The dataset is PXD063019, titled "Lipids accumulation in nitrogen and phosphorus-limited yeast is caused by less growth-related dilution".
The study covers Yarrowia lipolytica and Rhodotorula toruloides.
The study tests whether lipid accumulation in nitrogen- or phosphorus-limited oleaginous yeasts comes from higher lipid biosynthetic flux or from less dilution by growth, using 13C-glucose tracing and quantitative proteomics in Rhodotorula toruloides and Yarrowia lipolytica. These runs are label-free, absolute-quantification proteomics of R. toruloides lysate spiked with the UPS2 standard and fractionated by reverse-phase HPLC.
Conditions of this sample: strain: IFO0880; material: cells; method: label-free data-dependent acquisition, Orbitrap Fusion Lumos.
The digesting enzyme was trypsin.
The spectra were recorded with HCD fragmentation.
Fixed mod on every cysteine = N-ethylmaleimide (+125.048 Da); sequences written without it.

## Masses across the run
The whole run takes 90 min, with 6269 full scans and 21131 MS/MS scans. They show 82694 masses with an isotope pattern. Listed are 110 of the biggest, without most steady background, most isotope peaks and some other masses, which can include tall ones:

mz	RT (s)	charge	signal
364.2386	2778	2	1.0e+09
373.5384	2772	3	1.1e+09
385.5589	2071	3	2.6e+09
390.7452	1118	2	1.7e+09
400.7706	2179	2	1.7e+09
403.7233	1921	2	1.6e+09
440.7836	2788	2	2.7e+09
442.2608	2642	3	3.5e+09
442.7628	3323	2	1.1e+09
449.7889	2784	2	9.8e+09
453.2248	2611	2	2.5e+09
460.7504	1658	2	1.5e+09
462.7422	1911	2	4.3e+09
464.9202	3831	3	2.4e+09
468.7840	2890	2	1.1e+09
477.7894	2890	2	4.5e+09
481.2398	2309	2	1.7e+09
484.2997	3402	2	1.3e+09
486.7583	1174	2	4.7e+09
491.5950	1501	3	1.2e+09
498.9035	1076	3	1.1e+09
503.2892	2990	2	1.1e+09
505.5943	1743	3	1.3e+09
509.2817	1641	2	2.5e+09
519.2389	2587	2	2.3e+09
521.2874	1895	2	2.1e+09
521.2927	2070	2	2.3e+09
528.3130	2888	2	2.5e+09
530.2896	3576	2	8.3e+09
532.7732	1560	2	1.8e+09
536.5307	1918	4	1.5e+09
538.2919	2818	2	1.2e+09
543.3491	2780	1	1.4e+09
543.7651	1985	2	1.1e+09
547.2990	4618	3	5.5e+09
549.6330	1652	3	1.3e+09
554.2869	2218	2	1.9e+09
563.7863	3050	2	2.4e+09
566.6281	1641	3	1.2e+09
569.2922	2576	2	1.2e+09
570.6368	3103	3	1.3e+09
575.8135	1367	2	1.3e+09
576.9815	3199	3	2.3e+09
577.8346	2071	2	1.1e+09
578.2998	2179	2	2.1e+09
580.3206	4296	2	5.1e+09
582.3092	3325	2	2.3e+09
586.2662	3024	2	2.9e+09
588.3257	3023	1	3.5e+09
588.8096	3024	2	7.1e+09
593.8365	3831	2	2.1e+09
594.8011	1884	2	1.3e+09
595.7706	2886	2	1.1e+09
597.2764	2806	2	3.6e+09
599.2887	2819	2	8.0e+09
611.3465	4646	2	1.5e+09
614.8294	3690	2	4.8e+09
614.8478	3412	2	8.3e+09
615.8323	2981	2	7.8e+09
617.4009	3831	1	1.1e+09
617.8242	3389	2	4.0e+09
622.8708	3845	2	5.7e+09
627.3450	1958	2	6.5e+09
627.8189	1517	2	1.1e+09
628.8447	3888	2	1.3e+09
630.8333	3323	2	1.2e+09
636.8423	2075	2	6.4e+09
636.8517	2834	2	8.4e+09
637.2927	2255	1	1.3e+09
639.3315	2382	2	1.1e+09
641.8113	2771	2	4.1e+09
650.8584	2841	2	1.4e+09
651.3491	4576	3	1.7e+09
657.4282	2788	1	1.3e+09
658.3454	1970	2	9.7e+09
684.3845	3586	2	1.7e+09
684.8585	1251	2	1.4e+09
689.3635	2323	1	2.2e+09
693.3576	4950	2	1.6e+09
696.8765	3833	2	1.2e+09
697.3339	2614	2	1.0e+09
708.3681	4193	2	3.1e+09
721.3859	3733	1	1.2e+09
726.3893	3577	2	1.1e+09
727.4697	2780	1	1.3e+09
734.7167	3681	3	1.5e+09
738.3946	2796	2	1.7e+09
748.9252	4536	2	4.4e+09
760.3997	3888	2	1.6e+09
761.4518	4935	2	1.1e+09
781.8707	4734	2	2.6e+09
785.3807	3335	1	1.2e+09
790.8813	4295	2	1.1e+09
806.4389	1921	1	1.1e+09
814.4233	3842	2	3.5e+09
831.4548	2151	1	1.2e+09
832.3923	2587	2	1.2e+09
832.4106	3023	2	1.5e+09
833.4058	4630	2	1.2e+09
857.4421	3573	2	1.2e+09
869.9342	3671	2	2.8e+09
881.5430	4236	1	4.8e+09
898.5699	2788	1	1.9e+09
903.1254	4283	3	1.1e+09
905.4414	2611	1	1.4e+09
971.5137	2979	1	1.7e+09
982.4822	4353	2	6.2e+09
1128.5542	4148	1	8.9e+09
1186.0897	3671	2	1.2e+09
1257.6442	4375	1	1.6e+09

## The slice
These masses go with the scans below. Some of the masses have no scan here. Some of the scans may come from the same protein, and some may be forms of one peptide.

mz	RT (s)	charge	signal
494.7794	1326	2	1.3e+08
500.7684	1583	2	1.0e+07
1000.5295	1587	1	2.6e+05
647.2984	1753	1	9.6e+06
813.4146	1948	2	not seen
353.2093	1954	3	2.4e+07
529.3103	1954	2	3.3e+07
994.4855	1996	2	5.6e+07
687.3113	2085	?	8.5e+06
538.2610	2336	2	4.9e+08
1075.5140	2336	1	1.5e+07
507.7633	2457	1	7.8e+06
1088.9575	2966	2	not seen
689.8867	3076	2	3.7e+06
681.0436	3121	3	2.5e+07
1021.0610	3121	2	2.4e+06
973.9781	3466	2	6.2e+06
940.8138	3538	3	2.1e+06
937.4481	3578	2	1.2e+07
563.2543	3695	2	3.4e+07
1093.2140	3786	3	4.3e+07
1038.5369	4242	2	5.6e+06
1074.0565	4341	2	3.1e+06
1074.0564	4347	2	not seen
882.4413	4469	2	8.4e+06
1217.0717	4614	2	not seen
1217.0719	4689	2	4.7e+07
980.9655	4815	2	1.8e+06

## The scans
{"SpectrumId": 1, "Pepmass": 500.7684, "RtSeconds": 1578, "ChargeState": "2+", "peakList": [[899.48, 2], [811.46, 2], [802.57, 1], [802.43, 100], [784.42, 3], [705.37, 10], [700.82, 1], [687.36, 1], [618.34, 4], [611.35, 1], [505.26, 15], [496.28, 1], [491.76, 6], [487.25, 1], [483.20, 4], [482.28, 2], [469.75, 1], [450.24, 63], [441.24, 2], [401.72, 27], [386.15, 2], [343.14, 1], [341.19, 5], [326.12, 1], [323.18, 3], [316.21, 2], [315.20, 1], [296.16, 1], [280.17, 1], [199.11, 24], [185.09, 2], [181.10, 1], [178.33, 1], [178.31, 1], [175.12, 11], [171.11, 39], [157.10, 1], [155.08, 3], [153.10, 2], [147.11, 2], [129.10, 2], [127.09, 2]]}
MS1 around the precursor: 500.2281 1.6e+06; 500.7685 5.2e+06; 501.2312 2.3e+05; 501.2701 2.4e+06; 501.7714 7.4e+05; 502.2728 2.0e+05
Matched peaks: [(147.11, "y1 +K"), (505.26, "y5"), (618.34, "y6 +L"), (705.37, "y7 +S"), (802.43, "y8 +P"), (401.72, "y8(2+)"), (899.48, "y9 +P"), (450.24, "y9(2+)"), (199.11, "b2 +TP"), (296.16, "b3 +P"), (496.28, "b5 +SL"), (129.10, "y1-H2O"), (487.25, "y5-H2O"), (687.36, "y7-H2O"), (784.42, "y8-H2O"), (441.24, "y9-H2O(2+)"), (181.10, "b2-H2O"), (171.11, "a2"), (491.76, "precursor-H2O(2+)"), (157.10, "int(PS-CO)"), (185.09, "int(PS)")]
Likeliest peptide: TPPSLPSSSK - 99%
From: TFIID and SAGA subunit (AAT19DRAFT_13475, A0A2T0AEN7)

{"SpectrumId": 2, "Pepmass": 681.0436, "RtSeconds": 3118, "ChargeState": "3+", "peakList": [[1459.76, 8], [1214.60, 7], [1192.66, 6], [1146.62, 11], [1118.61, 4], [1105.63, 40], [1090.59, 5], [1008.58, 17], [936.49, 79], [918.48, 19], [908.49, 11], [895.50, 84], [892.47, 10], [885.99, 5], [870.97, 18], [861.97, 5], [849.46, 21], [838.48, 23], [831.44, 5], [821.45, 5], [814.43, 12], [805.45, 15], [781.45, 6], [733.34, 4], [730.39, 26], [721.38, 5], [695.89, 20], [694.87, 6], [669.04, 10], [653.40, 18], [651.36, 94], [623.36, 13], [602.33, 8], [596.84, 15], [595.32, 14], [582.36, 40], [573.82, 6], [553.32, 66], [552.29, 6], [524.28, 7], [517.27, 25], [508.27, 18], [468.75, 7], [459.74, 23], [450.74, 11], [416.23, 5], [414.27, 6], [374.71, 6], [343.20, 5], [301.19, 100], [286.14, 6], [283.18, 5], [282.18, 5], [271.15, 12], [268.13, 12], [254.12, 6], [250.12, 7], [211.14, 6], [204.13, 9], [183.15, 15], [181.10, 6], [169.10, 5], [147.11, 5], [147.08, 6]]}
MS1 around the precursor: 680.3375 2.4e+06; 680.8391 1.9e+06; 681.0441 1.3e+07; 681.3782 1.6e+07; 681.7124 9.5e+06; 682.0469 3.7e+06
Matched peaks: [(147.11, "y1 +K"), (204.13, "y2 +G"), (301.19, "y3 +P"), (414.27, "y4 +L"), (582.36, "y6 +PA"), (653.40, "y7 +A"), (781.45, "y8 +Q"), (838.48, "y9 +G"), (895.50, "y10 +G"), (1008.58, "y11 +I"), (1105.63, "y12 +P"), (553.32, "y12(2+)"), (1192.66, "y13 +S"), (596.84, "y13(2+)"), (695.89, "y15(2+) +PT"), (885.99, "y19(2+)"), (271.15, "b2 +NR"), (552.29, "b5 +PPS"), (651.36, "b6 +V"), (374.71, "b7(2+) +P"), (849.46, "b8 +T"), (936.49, "b9 +S"), (468.75, "b9(2+)"), (517.27, "b10(2+) +P"), (1146.62, "b11 +I"), (573.82, "b11(2+)"), (602.33, "b12(2+) +G"), (694.87, "b14(2+) +GQ"), (1459.76, "b15 +A"), (730.39, "b15(2+)"), (814.43, "b17(2+) +PA"), (870.97, "b18(2+) +L"), (283.18, "y3-H2O"), (821.45, "y9-NH3"), (254.12, "b2-NH3"), (831.44, "b8-H2O"), (416.23, "b8-H2O(2+)"), (918.48, "b9-H2O"), (459.74, "b9-H2O(2+)"), (508.27, "b10-H2O(2+)"), (721.38, "b15-H2O(2+)"), (861.97, "b18-H2O(2+)"), (623.36, "a6"), (908.49, "a9"), (169.10, "int(AP)"), (183.15, "int(PI-CO)"), (211.14, "int(PI)"), (268.13, "int(PTS-H2O)"), (282.18, "int(PAL)"), (286.14, "int(PTS)"), (524.28, "int(PIGGQA)")]
Likeliest peptide: NRPPSVPTSPIGGQAPALPGK - 99%
From: TFIID and SAGA subunit (AAT19DRAFT_13475, A0A2T0AEN7)

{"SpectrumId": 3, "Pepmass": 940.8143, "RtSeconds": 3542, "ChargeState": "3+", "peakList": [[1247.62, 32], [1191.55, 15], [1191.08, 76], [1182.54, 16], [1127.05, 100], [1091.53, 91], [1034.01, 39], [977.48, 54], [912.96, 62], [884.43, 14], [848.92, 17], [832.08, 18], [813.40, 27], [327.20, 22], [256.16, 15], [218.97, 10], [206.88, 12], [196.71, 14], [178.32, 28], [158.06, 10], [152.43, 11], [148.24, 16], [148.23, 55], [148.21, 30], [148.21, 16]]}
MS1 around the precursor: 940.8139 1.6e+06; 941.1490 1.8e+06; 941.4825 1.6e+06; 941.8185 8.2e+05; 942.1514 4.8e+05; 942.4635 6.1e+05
Matched peaks: [(813.40, "y20(2+)"), (848.92, "y21(2+) +A"), (884.43, "y22(2+) +A"), (912.96, "y23(2+) +G"), (977.48, "y24(2+) +E"), (1034.01, "y25(2+) +L"), (1091.53, "y26(2+) +D"), (1127.05, "y27(2+) +A"), (1191.08, "y28(2+) +Q"), (1247.62, "y29(2+) +L"), (256.16, "b3 +AAL"), (327.20, "b4 +A")]
Likeliest peptide: AALALQADLEGAAGGAGGSRPASPATAAAGGGR - 90%
From: TFIID and SAGA subunit (AAT19DRAFT_13475, A0A2T0AEN7)

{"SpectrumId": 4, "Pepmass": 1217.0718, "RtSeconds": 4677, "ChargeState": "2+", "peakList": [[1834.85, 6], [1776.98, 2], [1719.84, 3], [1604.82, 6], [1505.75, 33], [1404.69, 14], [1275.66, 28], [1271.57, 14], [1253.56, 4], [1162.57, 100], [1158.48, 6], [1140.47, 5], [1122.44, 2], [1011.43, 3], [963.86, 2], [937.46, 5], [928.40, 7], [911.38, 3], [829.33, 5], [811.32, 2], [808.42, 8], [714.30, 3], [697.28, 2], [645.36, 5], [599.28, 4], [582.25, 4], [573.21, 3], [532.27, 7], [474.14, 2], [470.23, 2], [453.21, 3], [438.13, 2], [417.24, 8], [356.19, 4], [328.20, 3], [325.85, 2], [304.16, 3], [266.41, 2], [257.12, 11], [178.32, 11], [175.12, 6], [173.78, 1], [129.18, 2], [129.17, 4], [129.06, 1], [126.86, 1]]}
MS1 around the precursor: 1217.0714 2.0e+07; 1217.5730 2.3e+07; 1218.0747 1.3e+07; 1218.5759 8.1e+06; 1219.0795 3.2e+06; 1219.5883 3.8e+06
Matched peaks: [(175.12, "y1 +R"), (304.16, "y2 +E"), (417.24, "y3 +L"), (532.27, "y4 +D"), (645.36, "y5 +L"), (808.42, "y6 +Y"), (937.46, "y7 +E"), (1162.57, "y9 +PQ"), (1275.66, "y10 +L"), (1404.69, "y11 +E"), (1505.75, "y12 +T"), (1604.82, "y13 +V"), (1719.84, "y14 +D"), (1834.85, "y15 +D"), (129.06, "b2 +AG"), (257.12, "b3 +Q"), (356.19, "b4 +V"), (470.23, "b5 +N"), (599.28, "b6 +E"), (714.30, "b7 +D"), (829.33, "b8 +D"), (928.40, "b9 +V"), (1158.48, "b11 +TE"), (1271.57, "b12 +L"), (453.21, "b5-NH3"), (582.25, "b6-NH3"), (697.28, "b7-NH3"), (811.32, "b8-H2O"), (1011.43, "b10-H2O"), (1140.47, "b11-H2O"), (1253.56, "b12-H2O"), (328.20, "a4"), (474.14, "int(NEDD)")]
Likeliest peptide: AGQVNEDDVTELPQEYLDLER - 99%
From: Cytoplasmic protein (AAT19DRAFT_16726, A0A2T0A457)

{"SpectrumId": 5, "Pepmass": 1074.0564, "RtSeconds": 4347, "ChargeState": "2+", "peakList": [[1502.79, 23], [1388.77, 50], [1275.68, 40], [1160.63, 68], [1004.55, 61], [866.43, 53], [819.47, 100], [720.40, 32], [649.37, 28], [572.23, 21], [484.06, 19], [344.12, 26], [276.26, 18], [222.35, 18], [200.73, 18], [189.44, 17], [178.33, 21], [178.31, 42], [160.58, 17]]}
Matched peaks: [(649.37, "b6"), (720.40, "b7 +A"), (819.47, "b8 +V"), (1004.55, "b10 +GQ"), (1160.63, "b12 +GV"), (1275.68, "b13 +D"), (1388.77, "b14 +L"), (1502.79, "b15 +N"), (866.43, "b17(2+) +ND"), (344.12, "int(NND)")]
Likeliest peptide: LAIVHDAVGQGVDLNNDLAAAA - 90%
From: Acetyl-CoA carboxylase (FGENESH: predicted gene_1.238, A0A0K3C6V6)

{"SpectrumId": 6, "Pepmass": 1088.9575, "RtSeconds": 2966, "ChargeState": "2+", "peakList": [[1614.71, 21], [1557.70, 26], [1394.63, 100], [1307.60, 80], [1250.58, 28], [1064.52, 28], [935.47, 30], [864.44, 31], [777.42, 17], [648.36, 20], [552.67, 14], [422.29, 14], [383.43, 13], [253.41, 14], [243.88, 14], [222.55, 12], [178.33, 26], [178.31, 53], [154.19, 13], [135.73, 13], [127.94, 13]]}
Matched peaks: [(648.36, "y6"), (864.44, "y8 +SE"), (935.47, "y9 +A"), (1064.52, "y10 +E"), (1250.58, "y12 +GE"), (1307.60, "y13 +G"), (1394.63, "y14 +S"), (1557.70, "y15 +Y"), (1614.71, "y16 +G")]
Likeliest peptide: EMGMNGYSGGEEASESSSVLR - 99%
From: TFIID and SAGA subunit (AAT19DRAFT_13475, A0A2T0AEN7)

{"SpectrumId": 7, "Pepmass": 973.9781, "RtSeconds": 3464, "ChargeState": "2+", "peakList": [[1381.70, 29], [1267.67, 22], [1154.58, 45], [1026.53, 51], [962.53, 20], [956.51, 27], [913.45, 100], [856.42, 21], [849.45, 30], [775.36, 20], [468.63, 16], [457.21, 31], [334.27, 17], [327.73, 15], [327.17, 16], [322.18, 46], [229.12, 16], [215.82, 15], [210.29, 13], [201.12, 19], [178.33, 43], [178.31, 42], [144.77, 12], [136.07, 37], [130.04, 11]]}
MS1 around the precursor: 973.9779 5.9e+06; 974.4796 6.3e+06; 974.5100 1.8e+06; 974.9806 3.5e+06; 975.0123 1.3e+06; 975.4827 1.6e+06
Matched peaks: [(457.21, "y3 +M(+15.99)YK"), (856.42, "y7"), (913.45, "y8 +G"), (1026.53, "y9 +L"), (1154.58, "y10 +Q"), (1267.67, "y11 +L"), (1381.70, "y12 +N"), (229.12, "b2 +EV"), (962.53, "y9-CH4SO"), (775.36, "b7-H2O"), (201.12, "a2"), (136.07, "immonium Y")]
Likeliest peptide: EVYSSNLQLGGTQIM(+15.99)YK - 99%
From: Acetyl-CoA carboxylase (FGENESH: predicted gene_1.238, A0A0K3C6V6)

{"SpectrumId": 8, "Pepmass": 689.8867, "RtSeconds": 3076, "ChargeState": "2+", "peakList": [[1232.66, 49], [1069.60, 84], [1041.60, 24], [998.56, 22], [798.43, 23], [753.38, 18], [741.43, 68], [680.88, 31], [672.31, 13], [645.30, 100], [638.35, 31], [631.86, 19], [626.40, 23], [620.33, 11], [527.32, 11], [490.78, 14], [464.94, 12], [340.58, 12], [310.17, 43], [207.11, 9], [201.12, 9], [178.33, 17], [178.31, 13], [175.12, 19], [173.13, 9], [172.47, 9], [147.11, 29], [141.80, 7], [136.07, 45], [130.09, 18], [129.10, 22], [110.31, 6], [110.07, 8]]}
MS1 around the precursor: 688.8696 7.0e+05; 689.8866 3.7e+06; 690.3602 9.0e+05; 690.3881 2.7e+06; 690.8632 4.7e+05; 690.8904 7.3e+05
Matched peaks: [(147.11, "y1 +K"), (310.17, "y2 +Y"), (638.35, "y6"), (753.38, "y7 +D"), (527.32, "b5"), (626.40, "b6 +V"), (741.43, "b7 +D"), (798.43, "b8 +G"), (998.56, "b10 +LS"), (1069.60, "b11 +A"), (1232.66, "b12 +Y"), (129.10, "y1-H2O"), (130.09, "y1-NH3"), (620.33, "y6-H2O"), (490.78, "b10-H2O(2+)"), (1041.60, "a11"), (680.88, "precursor-H2O(2+)"), (173.13, "int(SL-CO)"), (201.12, "int(SL)"), (136.07, "immonium Y")]
Likeliest peptide: RGSLIVDGLSAYK - 99%
From: Acetyl-CoA carboxylase (FGENESH: predicted gene_1.238, A0A0K3C6V6)

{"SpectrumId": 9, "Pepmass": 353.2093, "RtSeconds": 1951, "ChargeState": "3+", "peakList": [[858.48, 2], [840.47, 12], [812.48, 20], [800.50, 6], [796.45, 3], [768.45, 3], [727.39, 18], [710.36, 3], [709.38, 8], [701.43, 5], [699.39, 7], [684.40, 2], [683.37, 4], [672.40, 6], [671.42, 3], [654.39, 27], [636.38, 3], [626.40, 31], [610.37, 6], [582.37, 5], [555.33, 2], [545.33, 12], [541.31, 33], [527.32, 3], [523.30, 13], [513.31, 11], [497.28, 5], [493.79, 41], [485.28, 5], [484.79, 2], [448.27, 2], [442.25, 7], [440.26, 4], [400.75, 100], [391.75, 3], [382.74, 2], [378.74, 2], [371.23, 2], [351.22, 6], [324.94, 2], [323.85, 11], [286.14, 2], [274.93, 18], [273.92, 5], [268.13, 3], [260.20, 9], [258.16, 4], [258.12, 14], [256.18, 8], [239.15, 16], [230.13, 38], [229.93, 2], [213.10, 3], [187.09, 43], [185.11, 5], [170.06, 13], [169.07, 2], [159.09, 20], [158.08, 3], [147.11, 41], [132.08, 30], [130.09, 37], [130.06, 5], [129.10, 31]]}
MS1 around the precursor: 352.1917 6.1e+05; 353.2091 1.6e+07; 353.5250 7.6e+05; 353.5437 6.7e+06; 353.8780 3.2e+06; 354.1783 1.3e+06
Matched peaks: [(147.11, "y1 +K"), (260.20, "y2 +L"), (448.27, "y4 +ST"), (545.33, "y5 +P"), (701.43, "y6 +R"), (351.22, "y6(2+)"), (800.50, "y7 +V"), (400.75, "y7(2+)"), (493.79, "y8(2+) +W"), (258.12, "b2 +AW"), (129.10, "y1-H2O"), (130.09, "y1-NH3"), (684.40, "y6-NH3"), (391.75, "y7-H2O(2+)"), (484.79, "y8-H2O(2+)"), (485.28, "y8-NH3(2+)"), (230.13, "a2"), (256.18, "int(VR)"), (268.13, "int(PST-H2O)"), (286.14, "int(PST)"), (440.26, "int(VRPS)"), (442.25, "int(WVR)"), (159.09, "immonium W")]
Likeliest peptide: AWVRPSTLK - 99%
From: Uncharacterized protein (Rt10032_c11g4621, A0A511KM64)

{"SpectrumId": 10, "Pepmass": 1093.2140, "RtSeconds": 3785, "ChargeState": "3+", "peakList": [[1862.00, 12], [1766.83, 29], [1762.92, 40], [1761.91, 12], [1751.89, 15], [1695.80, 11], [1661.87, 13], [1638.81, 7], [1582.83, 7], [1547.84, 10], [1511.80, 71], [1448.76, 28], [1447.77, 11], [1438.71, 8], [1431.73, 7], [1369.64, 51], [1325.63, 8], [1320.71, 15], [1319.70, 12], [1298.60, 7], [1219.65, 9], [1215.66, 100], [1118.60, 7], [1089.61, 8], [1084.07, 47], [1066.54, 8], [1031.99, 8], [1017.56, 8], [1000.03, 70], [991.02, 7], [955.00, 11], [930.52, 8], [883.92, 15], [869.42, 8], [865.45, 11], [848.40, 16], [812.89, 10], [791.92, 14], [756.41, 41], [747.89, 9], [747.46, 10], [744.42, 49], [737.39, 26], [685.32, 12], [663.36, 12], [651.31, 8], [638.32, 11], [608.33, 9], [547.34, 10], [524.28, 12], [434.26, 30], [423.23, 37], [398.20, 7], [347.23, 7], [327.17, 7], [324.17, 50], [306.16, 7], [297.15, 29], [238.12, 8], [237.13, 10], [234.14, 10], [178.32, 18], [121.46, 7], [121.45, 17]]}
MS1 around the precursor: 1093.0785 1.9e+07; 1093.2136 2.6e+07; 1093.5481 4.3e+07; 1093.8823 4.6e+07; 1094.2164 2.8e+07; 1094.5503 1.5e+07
Matched peaks: [(744.42, "y7"), (930.52, "y9 +SV"), (1017.56, "y10 +S"), (1118.60, "y11 +T"), (1215.66, "y12 +P"), (608.33, "y12(2+)"), (1511.80, "y15 +PAQ"), (756.41, "y15(2+)"), (1582.83, "y16 +A"), (791.92, "y16(2+)"), (955.00, "y20(2+)"), (651.31, "b6"), (869.42, "b8 +FA"), (1298.60, "b12"), (1369.64, "b13 +A"), (685.32, "b13(2+)"), (812.89, "b16(2+) +PSA"), (1695.80, "b17 +A"), (848.40, "b17(2+)"), (1766.83, "b18 +A"), (883.92, "b18(2+)"), (1031.99, "b21(2+) +PAQ"), (663.36, "y13-H2O(2+)"), (747.89, "y15-NH3(2+)"), (297.15, "int(PAQ)"), (327.17, "int(QPT)"), (398.20, "int(AQPT)")]
Likeliest peptide: SSEPHIFASLDNAPSAAAPAQPTSSVPVQTATK - 90%
From: TFIID and SAGA subunit (AAT19DRAFT_13475, A0A2T0AEN7)

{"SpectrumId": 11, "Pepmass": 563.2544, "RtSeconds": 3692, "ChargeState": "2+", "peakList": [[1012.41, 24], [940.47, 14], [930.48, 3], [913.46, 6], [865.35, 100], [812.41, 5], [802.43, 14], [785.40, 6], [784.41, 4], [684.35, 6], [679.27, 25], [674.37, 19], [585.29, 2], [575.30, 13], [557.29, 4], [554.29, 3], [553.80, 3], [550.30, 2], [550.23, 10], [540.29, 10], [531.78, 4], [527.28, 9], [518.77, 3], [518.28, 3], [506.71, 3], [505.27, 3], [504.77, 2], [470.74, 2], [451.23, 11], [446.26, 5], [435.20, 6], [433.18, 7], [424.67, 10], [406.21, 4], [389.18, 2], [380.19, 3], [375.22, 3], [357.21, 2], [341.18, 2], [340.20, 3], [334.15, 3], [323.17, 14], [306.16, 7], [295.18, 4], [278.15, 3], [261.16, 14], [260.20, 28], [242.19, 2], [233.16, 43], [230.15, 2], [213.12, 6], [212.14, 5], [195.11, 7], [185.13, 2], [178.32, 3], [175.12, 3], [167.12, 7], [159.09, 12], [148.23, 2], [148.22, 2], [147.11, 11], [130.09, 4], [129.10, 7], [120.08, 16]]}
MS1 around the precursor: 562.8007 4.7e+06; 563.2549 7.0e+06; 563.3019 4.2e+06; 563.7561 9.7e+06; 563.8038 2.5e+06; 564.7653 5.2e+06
Matched peaks: [(175.12, "y1 +R"), (306.16, "y2 +M"), (435.20, "y3 +E"), (550.23, "y4 +D"), (679.27, "y5 +E"), (865.35, "y6 +W"), (433.18, "y6(2+)"), (1012.41, "y7 +F"), (506.71, "y7(2+)"), (261.16, "b2 +IF"), (424.67, "y6-NH3(2+)"), (233.16, "a2"), (334.15, "int(FW)"), (120.08, "immonium F"), (159.09, "immonium W")]
Likeliest peptide: IFWEDEMR - 99%
From: TFIID and SAGA subunit (AAT19DRAFT_13475, A0A2T0AEN7)

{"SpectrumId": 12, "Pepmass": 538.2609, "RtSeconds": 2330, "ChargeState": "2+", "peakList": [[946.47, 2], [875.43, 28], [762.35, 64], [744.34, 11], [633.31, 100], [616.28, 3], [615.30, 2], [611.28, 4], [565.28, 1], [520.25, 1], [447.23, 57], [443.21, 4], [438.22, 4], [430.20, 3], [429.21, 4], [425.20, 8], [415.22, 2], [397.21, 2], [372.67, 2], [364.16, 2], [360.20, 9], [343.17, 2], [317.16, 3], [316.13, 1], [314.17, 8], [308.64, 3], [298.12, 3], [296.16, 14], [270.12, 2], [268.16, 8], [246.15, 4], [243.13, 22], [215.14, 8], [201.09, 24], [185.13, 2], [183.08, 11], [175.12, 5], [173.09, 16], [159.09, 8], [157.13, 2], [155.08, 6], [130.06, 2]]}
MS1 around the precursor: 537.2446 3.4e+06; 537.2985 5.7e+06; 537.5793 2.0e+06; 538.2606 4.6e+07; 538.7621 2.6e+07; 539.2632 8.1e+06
Matched peaks: [(175.12, "y1 +R"), (246.15, "y2 +A"), (360.20, "y3 +N"), (447.23, "y4 +S"), (633.31, "y5 +W"), (317.16, "y5(2+)"), (762.35, "y6 +E"), (875.43, "y7 +L"), (438.22, "y7(2+)"), (946.47, "y8 +A"), (201.09, "b2 +EA"), (314.17, "b3 +L"), (443.21, "b4 +E"), (343.17, "y3-NH3"), (429.21, "y4-H2O"), (430.20, "y4-NH3"), (615.30, "y5-H2O"), (616.28, "y5-NH3"), (308.64, "y5-NH3(2+)"), (744.34, "y6-H2O"), (372.67, "y6-H2O(2+)"), (183.08, "b2-H2O"), (296.16, "b3-H2O"), (425.20, "b4-H2O"), (611.28, "b5-H2O"), (173.09, "a2"), (415.22, "a4"), (157.13, "int(AL-CO)"), (185.13, "int(AL)"), (215.14, "int(LE-CO)"), (243.13, "int(LE)"), (298.12, "int(EW-H2O)"), (316.13, "int(EW)"), (159.09, "immonium W")]
Likeliest peptide: EALEWSNAR - 99%
From: Acetyl-CoA carboxylase (FGENESH: predicted gene_1.238, A0A0K3C6V6)

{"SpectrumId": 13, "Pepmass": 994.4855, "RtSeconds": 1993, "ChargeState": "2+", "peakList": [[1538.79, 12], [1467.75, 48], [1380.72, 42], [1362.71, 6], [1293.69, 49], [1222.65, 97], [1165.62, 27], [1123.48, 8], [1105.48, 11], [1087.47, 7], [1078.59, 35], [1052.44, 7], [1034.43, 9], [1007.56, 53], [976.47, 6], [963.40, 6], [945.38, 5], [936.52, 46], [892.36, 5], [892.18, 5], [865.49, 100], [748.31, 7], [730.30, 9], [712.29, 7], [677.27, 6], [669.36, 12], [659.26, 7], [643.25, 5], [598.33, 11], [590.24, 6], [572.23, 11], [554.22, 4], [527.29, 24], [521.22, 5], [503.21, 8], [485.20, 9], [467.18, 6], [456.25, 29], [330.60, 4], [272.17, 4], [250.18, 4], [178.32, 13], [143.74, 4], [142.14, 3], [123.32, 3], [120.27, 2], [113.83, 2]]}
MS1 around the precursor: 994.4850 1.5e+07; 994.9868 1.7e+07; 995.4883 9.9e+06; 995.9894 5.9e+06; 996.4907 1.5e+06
Matched peaks: [(272.17, "y2 +PR"), (456.25, "y4 +PS"), (527.29, "y5 +A"), (598.33, "y6 +A"), (669.36, "y7 +A"), (865.49, "y9 +PV"), (936.52, "y10 +A"), (1007.56, "y11 +A"), (1078.59, "y12 +A"), (1165.62, "y13 +S"), (1222.65, "y14 +G"), (1293.69, "y15 +A"), (1380.72, "y16 +S"), (1467.75, "y17 +S"), (1538.79, "y18 +A"), (521.22, "b6"), (1052.44, "b13"), (1123.48, "b14 +A"), (1362.71, "y16-H2O"), (503.21, "b6-H2O"), (590.24, "b7-H2O"), (677.27, "b8-H2O"), (748.31, "b9-H2O"), (892.36, "b11-H2O"), (963.40, "b12-H2O"), (1034.43, "b13-H2O"), (1105.48, "b14-H2O")]
Likeliest peptide: TSSSSASSAGSAAAPVAAAPSPR - 99%
From: TFIID and SAGA subunit (AAT19DRAFT_13475, A0A2T0AEN7)

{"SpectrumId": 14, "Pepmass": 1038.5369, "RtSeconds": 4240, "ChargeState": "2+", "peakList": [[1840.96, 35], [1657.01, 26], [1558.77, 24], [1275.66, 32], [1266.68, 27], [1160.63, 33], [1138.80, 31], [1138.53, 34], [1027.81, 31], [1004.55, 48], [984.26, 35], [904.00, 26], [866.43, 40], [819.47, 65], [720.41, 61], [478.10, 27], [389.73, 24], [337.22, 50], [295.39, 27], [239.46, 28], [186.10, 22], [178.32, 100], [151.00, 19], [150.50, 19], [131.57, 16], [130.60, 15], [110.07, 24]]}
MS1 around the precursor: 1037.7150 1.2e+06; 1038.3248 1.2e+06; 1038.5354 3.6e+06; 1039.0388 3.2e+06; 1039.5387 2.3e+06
Compared with scan 5, the neutral mass is about 71.04 Da lighter. Recurring here: scan 5's b7, b8, b10, b12, b13 and b17(2+).
Matched peaks: [(720.41, "b7"), (819.47, "b8 +V"), (1004.55, "b10 +GQ"), (1160.63, "b12 +GV"), (1275.66, "b13 +D"), (866.43, "b17(2+)"), (110.07, "immonium H")]
Likeliest peptide: LAIVHDAVGQGVDLNNDLAAA - 90%
From: Acetyl-CoA carboxylase (FGENESH: predicted gene_1.238, A0A0K3C6V6)

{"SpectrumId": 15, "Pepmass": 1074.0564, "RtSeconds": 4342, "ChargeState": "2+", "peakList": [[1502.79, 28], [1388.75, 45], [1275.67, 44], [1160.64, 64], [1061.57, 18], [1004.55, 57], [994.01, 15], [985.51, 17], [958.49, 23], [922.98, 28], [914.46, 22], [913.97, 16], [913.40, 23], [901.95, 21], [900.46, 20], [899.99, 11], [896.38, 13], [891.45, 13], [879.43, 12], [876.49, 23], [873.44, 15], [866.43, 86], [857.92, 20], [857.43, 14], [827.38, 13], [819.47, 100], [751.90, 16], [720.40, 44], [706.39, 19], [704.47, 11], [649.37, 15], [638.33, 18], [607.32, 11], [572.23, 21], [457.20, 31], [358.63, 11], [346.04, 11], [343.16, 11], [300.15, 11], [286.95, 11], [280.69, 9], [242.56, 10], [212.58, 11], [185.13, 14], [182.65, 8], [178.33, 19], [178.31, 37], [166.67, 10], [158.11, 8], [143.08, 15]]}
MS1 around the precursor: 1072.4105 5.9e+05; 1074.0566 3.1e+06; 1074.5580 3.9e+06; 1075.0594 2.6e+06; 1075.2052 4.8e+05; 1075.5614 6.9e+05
Same precursor as scan 5 and at about the same time. Recurring here: scan 5's b7, b8, b10, b12, b13, b14, b15 and b17(2+).
Matched peaks: [(185.13, "b2 +LA"), (649.37, "b6"), (720.40, "b7 +A"), (819.47, "b8 +V"), (876.49, "b9 +G"), (1004.55, "b10 +Q"), (1061.57, "b11 +G"), (1160.64, "b12 +V"), (1275.67, "b13 +D"), (638.33, "b13(2+)"), (1388.75, "b14 +L"), (1502.79, "b15 +N"), (751.90, "b15(2+)"), (866.43, "b17(2+) +ND"), (922.98, "b18(2+) +L"), (958.49, "b19(2+) +A"), (994.01, "b20(2+) +A"), (143.08, "y2-H2O"), (857.43, "b17-H2O(2+)"), (857.92, "b17-NH3(2+)"), (913.97, "b18-H2O(2+)"), (914.46, "b18-NH3(2+)"), (985.51, "b20-NH3(2+)"), (300.15, "int(DLA)"), (343.16, "int(DLN)"), (457.20, "int(DLNN)")]
Likeliest peptide: LAIVHDAVGQGVDLNNDLAAAA - 99%
From: Acetyl-CoA carboxylase (FGENESH: predicted gene_1.238, A0A0K3C6V6)

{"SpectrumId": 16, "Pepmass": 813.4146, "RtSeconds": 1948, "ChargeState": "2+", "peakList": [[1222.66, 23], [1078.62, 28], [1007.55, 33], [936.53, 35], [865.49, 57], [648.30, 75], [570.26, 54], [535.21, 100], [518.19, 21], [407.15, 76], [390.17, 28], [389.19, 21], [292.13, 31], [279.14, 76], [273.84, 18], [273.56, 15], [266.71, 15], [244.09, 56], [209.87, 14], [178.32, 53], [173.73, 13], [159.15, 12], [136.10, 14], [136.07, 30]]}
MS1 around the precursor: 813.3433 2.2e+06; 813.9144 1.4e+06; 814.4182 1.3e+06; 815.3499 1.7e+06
Against scan 13, this peptide measures about 362.14 Da lighter. Shared peaks include scan 13's y9, y10, y11, y12 and y14.
Matched peaks: [(865.49, "y9"), (936.53, "y10 +A"), (1007.55, "y11 +A"), (1078.62, "y12 +A"), (1222.66, "y14 +GS")]
Likeliest peptide: SASSAGSAAAPVAAAPSPR - 90%
From: TFIID and SAGA subunit (AAT19DRAFT_13475, A0A2T0AEN7)

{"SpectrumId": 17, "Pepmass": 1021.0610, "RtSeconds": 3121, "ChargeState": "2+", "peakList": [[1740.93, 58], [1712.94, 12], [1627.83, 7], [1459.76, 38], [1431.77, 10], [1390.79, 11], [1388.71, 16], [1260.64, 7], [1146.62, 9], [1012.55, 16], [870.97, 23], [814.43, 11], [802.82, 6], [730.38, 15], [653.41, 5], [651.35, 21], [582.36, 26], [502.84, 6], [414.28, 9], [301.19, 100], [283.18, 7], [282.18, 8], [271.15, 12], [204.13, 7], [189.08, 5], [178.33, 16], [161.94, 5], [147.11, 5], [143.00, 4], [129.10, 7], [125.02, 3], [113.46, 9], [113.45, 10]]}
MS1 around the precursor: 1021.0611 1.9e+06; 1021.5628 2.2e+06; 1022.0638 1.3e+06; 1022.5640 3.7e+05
Same neutral mass as scan 2, in a different charge state and at about the same time. Recurring here: scan 2's b17(2+), b18(2+), y1, y2, y3, y4, y6 and y7.
Matched peaks: [(147.11, "y1 +K"), (204.13, "y2 +G"), (301.19, "y3 +P"), (414.28, "y4 +L"), (582.36, "y6 +PA"), (653.41, "y7 +A"), (1390.79, "y15"), (271.15, "b2 +NR"), (651.35, "b6"), (1146.62, "b11"), (1388.71, "b14 +GGQ"), (1459.76, "b15 +A"), (730.38, "b15(2+)"), (1627.83, "b17 +PA"), (814.43, "b17(2+)"), (1740.93, "b18 +L"), (870.97, "b18(2+)"), (129.10, "y1-H2O"), (283.18, "y3-H2O"), (1431.77, "a15"), (1712.94, "a18"), (1012.55, "precursor-NH3(2+)"), (189.08, "int(TS)"), (282.18, "int(PAL)")]
Likeliest peptide: NRPPSVPTSPIGGQAPALPGK - 90%
From: TFIID and SAGA subunit (AAT19DRAFT_13475, A0A2T0AEN7)

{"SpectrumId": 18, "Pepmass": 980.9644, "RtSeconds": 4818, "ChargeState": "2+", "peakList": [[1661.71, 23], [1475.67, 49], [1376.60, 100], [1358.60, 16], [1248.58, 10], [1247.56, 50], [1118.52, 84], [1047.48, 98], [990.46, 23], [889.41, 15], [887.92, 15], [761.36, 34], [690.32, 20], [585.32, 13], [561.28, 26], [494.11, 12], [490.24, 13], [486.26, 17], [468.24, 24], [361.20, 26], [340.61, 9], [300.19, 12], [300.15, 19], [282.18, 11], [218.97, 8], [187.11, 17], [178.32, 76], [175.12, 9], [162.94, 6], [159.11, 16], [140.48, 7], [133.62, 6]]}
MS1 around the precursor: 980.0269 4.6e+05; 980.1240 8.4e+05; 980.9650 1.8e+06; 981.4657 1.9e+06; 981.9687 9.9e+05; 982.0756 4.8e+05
Matched peaks: [(175.12, "y1 +R"), (361.20, "y2 +W"), (490.24, "y3 +E"), (561.28, "y4 +A"), (690.32, "y5 +E"), (761.36, "y6 +A"), (889.41, "y7 +Q"), (990.46, "y8 +T"), (1047.48, "y9 +G"), (1118.52, "y10 +A"), (1247.56, "y11 +E"), (1376.60, "y12 +E"), (1475.67, "y13 +V"), (887.92, "y16(2+) +LGE"), (187.11, "b2 +SV"), (300.19, "b3 +L"), (486.26, "b5 +GE"), (585.32, "b6 +V"), (1358.60, "y12-H2O"), (282.18, "b3-H2O"), (468.24, "b5-H2O"), (159.11, "a2"), (300.15, "int(LGE)")]
Likeliest peptide: SVLGEVEEAGTQAEAEWR - 99%
From: Cytoplasmic protein (AAT19DRAFT_16726, A0A2T0A457)

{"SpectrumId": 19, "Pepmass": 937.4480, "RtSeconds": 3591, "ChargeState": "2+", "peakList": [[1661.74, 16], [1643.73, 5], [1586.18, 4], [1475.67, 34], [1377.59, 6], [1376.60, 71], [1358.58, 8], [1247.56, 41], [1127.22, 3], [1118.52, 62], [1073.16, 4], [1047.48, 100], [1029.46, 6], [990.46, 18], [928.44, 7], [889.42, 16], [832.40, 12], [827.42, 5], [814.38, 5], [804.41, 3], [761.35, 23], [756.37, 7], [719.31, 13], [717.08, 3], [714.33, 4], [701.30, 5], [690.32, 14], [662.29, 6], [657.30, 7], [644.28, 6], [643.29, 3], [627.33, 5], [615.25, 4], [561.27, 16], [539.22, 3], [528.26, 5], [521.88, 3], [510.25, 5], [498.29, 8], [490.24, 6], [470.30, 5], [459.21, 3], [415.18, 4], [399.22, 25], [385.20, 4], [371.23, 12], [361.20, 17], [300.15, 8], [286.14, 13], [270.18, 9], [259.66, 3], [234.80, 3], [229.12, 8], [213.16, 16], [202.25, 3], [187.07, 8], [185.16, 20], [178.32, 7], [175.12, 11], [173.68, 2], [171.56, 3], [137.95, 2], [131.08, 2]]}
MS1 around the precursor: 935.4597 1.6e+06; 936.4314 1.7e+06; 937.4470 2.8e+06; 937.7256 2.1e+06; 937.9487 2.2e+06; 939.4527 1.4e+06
Relative to scan 18, the neutral mass is about 87.03 Da lighter. Recurring here: scan 18's y6, y7, y8, y9, y10, y11, y12 and y13. Shifted by that mass: scan 18's b3 to 213.16 (b2 here), b5 to 399.22 (b4 here), b6 to 498.29 (b5 here).
Matched peaks: [(175.12, "y1 +R"), (361.20, "y2 +W"), (490.24, "y3 +E"), (561.27, "y4 +A"), (690.32, "y5 +E"), (761.35, "y6 +A"), (889.42, "y7 +Q"), (990.46, "y8 +T"), (1047.48, "y9 +G"), (1118.52, "y10 +A"), (1247.56, "y11 +E"), (1376.60, "y12 +E"), (1475.67, "y13 +V"), (1661.74, "y15 +GE"), (213.16, "b2 +VL"), (270.18, "b3 +G"), (399.22, "b4 +E"), (498.29, "b5 +V"), (627.33, "b6 +E"), (756.37, "b7 +E"), (827.42, "b8 +A"), (1029.46, "y9-H2O"), (1358.58, "y12-H2O"), (1643.73, "y15-H2O"), (185.16, "a2"), (371.23, "a4"), (470.30, "a5"), (928.44, "precursor-H2O(2+)"), (187.07, "int(GE)"), (229.12, "int(EV)"), (286.14, "int(GEV)"), (300.15, "int(LGE)"), (415.18, "int(GEVE)")]
Likeliest peptide: VLGEVEEAGTQAEAEWR - 99%
From: Cytoplasmic protein (AAT19DRAFT_16726, A0A2T0A457)

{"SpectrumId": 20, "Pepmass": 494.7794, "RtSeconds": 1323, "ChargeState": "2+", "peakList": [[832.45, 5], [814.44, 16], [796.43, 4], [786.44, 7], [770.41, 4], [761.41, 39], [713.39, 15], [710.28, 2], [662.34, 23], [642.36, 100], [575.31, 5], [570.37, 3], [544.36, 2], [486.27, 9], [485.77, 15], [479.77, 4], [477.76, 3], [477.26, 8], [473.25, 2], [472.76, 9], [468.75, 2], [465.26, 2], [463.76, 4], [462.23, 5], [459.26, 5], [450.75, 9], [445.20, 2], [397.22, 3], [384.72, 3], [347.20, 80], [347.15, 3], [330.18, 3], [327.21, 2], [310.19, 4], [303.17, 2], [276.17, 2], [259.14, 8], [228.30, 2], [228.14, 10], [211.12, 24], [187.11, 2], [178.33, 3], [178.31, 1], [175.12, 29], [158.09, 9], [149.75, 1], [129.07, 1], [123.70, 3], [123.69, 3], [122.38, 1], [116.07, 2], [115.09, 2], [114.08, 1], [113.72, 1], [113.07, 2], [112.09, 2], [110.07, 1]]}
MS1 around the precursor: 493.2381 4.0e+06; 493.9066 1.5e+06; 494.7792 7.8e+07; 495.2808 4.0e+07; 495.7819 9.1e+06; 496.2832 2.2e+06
Matched peaks: [(175.12, "y1 +R"), (276.17, "y2 +T"), (347.20, "y3 +A"), (462.23, "y4 +D"), (575.31, "y5 +L"), (662.34, "y6 +S"), (761.41, "y7 +V"), (459.26, "y8(2+) +R"), (228.14, "b2 +AR"), (327.21, "b3 +V"), (642.36, "b6 +SLD"), (713.39, "b7 +A"), (814.44, "b8 +T"), (158.09, "y1-NH3"), (259.14, "y2-NH3"), (330.18, "y3-NH3"), (445.20, "y4-NH3"), (450.75, "y8-NH3(2+)"), (211.12, "b2-NH3"), (310.19, "b3-NH3"), (397.22, "b4-NH3"), (796.43, "b8-H2O"), (786.44, "a8"), (485.77, "precursor-H2O(2+)"), (486.27, "precursor-NH3(2+)"), (187.11, "int(VS)"), (112.09, "immonium R-NH3")]
Likeliest peptide: ARVSLDATR - 99%
From: Cytoplasmic protein (AAT19DRAFT_16726, A0A2T0A457)

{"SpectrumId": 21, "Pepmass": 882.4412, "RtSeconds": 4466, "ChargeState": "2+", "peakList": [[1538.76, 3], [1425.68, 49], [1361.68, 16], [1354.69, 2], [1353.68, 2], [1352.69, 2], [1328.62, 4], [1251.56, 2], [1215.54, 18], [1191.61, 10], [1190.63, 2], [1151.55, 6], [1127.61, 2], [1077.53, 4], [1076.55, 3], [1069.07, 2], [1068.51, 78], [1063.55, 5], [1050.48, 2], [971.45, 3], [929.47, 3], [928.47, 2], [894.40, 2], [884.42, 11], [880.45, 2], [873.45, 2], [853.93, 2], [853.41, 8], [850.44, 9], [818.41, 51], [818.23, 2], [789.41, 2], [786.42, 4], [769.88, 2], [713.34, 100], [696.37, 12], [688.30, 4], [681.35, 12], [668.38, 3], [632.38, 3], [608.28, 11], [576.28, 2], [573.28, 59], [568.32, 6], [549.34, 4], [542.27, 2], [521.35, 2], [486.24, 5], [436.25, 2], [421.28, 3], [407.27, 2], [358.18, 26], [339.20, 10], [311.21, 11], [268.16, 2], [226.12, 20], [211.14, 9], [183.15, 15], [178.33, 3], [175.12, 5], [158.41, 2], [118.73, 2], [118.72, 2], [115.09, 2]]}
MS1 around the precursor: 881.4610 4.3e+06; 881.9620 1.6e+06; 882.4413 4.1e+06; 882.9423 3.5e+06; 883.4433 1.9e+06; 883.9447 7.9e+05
Matched peaks: [(175.12, "y1 +R"), (573.28, "y4 +PWD"), (688.30, "y5 +D"), (884.42, "y7 +PV"), (971.45, "y8 +S"), (1068.51, "y9 +P"), (1215.54, "y10 +M(+15.99)"), (608.28, "y10(2+)"), (1328.62, "y11 +I"), (1425.68, "y12 +P"), (713.34, "y12(2+)"), (1538.76, "y13 +L"), (769.88, "y13(2+)"), (818.41, "y14(2+) +P"), (853.93, "y15(2+) +A"), (226.12, "b3 +GAP"), (339.20, "b4 +L"), (436.25, "b5 +P"), (549.34, "b6 +I"), (696.37, "b7 +M(+15.99)"), (880.45, "b9 +PS"), (1191.61, "b12 +PVD"), (1151.55, "y10-CH4SO"), (576.28, "y10-CH4SO(2+)"), (1361.68, "y12-CH4SO"), (681.35, "y12-CH4SO(2+)"), (786.42, "y14-CH4SO(2+)"), (632.38, "b7-CH4SO"), (1127.61, "b12-CH4SO"), (311.21, "a4"), (521.35, "a6"), (668.38, "a7"), (850.44, "precursor-CH4SO(2+)"), (183.15, "int(PL-CO)"), (211.14, "int(PL)"), (358.18, "int(PIM(+15.99))"), (421.28, "int(PLPI)"), (542.27, "int(PIM(+15.99)PS)"), (568.32, "int(PLPIM(+15.99))")]
Likeliest peptide: GAPLPIM(+15.99)PSPVDPWDR - 99%
From: Acetyl-CoA carboxylase (FGENESH: predicted gene_1.238, A0A0K3C6V6)

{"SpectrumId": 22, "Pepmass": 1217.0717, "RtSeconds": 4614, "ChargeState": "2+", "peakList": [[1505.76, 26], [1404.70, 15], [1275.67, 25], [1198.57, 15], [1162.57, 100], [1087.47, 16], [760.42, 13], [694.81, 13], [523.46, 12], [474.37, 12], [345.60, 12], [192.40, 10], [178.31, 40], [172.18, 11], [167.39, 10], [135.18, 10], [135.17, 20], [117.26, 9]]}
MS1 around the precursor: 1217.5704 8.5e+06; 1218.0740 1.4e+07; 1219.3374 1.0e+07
Same precursor as scan 4. Recurring here: that scan's y9, y10, y11 and y12.
Matched peaks: [(1162.57, "y9"), (1275.67, "y10 +L"), (1404.70, "y11 +E"), (1505.76, "y12 +T")]
Likeliest peptide: AGQVNEDDVTELPQEYLDLER - 60%
From: Cytoplasmic protein (AAT19DRAFT_16726, A0A2T0A457), if the peptide is right

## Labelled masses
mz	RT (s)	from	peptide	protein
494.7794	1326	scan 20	ARVSLDATR	Cytoplasmic protein (A0A2T0A457)
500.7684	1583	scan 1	TPPSLPSSSK	TFIID and SAGA subunit (A0A2T0AEN7)
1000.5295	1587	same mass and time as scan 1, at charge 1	TPPSLPSSSK	TFIID and SAGA subunit (A0A2T0AEN7)
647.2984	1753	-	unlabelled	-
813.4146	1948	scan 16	SASSAGSAAAPVAAAPSPR	TFIID and SAGA subunit (A0A2T0AEN7)
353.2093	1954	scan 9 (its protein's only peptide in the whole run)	AWVRPSTLK	Uncharacterized protein (A0A511KM64) (rests on one peptide)
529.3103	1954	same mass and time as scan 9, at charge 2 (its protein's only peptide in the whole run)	AWVRPSTLK	Uncharacterized protein (A0A511KM64) (rests on one peptide)
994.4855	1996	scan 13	TSSSSASSAGSAAAPVAAAPSPR	TFIID and SAGA subunit (A0A2T0AEN7)
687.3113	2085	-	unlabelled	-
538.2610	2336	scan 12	EALEWSNAR	Acetyl-CoA carboxylase (A0A0K3C6V6)
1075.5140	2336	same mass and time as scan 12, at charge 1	EALEWSNAR	Acetyl-CoA carboxylase (A0A0K3C6V6)
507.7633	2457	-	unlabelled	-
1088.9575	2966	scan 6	EMGMNGYSGGEEASESSSVLR	TFIID and SAGA subunit (A0A2T0AEN7)
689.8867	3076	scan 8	RGSLIVDGLSAYK	Acetyl-CoA carboxylase (A0A0K3C6V6)
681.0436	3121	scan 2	NRPPSVPTSPIGGQAPALPGK	TFIID and SAGA subunit (A0A2T0AEN7)
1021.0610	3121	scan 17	NRPPSVPTSPIGGQAPALPGK	TFIID and SAGA subunit (A0A2T0AEN7)
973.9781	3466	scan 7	EVYSSNLQLGGTQIM(+15.99)YK	Acetyl-CoA carboxylase (A0A0K3C6V6)
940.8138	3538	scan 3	AALALQADLEGAAGGAGGSRPASPATAAAGGGR	TFIID and SAGA subunit (A0A2T0AEN7)
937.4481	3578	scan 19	VLGEVEEAGTQAEAEWR	Cytoplasmic protein (A0A2T0A457)
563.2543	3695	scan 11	IFWEDEMR	TFIID and SAGA subunit (A0A2T0AEN7)
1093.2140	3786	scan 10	SSEPHIFASLDNAPSAAAPAQPTSSVPVQTATK	TFIID and SAGA subunit (A0A2T0AEN7)
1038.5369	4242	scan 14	LAIVHDAVGQGVDLNNDLAAA	Acetyl-CoA carboxylase (A0A0K3C6V6)
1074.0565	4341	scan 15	LAIVHDAVGQGVDLNNDLAAAA	Acetyl-CoA carboxylase (A0A0K3C6V6)
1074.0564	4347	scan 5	LAIVHDAVGQGVDLNNDLAAAA	Acetyl-CoA carboxylase (A0A0K3C6V6)
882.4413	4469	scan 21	GAPLPIM(+15.99)PSPVDPWDR	Acetyl-CoA carboxylase (A0A0K3C6V6)
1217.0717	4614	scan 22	AGQVNEDDVTELPQEYLDLER (uncertain)	Cytoplasmic protein (A0A2T0A457), if the peptide is right
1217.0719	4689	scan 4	AGQVNEDDVTELPQEYLDLER	Cytoplasmic protein (A0A2T0A457)
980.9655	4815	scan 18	SVLGEVEEAGTQAEAEWR	Cytoplasmic protein (A0A2T0A457)

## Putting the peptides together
- Scans 1, 2, 3, 6, 10, 11, 13, 16 and 17: 8 peptides of TFIID and SAGA subunit (AAT19DRAFT_13475, A0A2T0AEN7). These scans cover residues 42-74, 1080-1089, 1150-1170, 1243-1265, 1746-1778, 1873-1880 and 1929-1949 of its 1967 residues.
- Scans 4, 18, 19 and 20: 4 peptides of Cytoplasmic protein (AAT19DRAFT_16726, A0A2T0A457). These scans cover residues 73-93, 225-233 and 302-319 of its 1057 residues. Scan 22 may belong here too.
- Scans 5, 7, 8, 12, 14, 15 and 21: 6 peptides of Acetyl-CoA carboxylase (FGENESH: predicted gene_1.238, A0A0K3C6V6). These scans cover residues 1769-1785, 1815-1830, 1971-1983, 2113-2121 and 2154-2175 of its 2233 residues.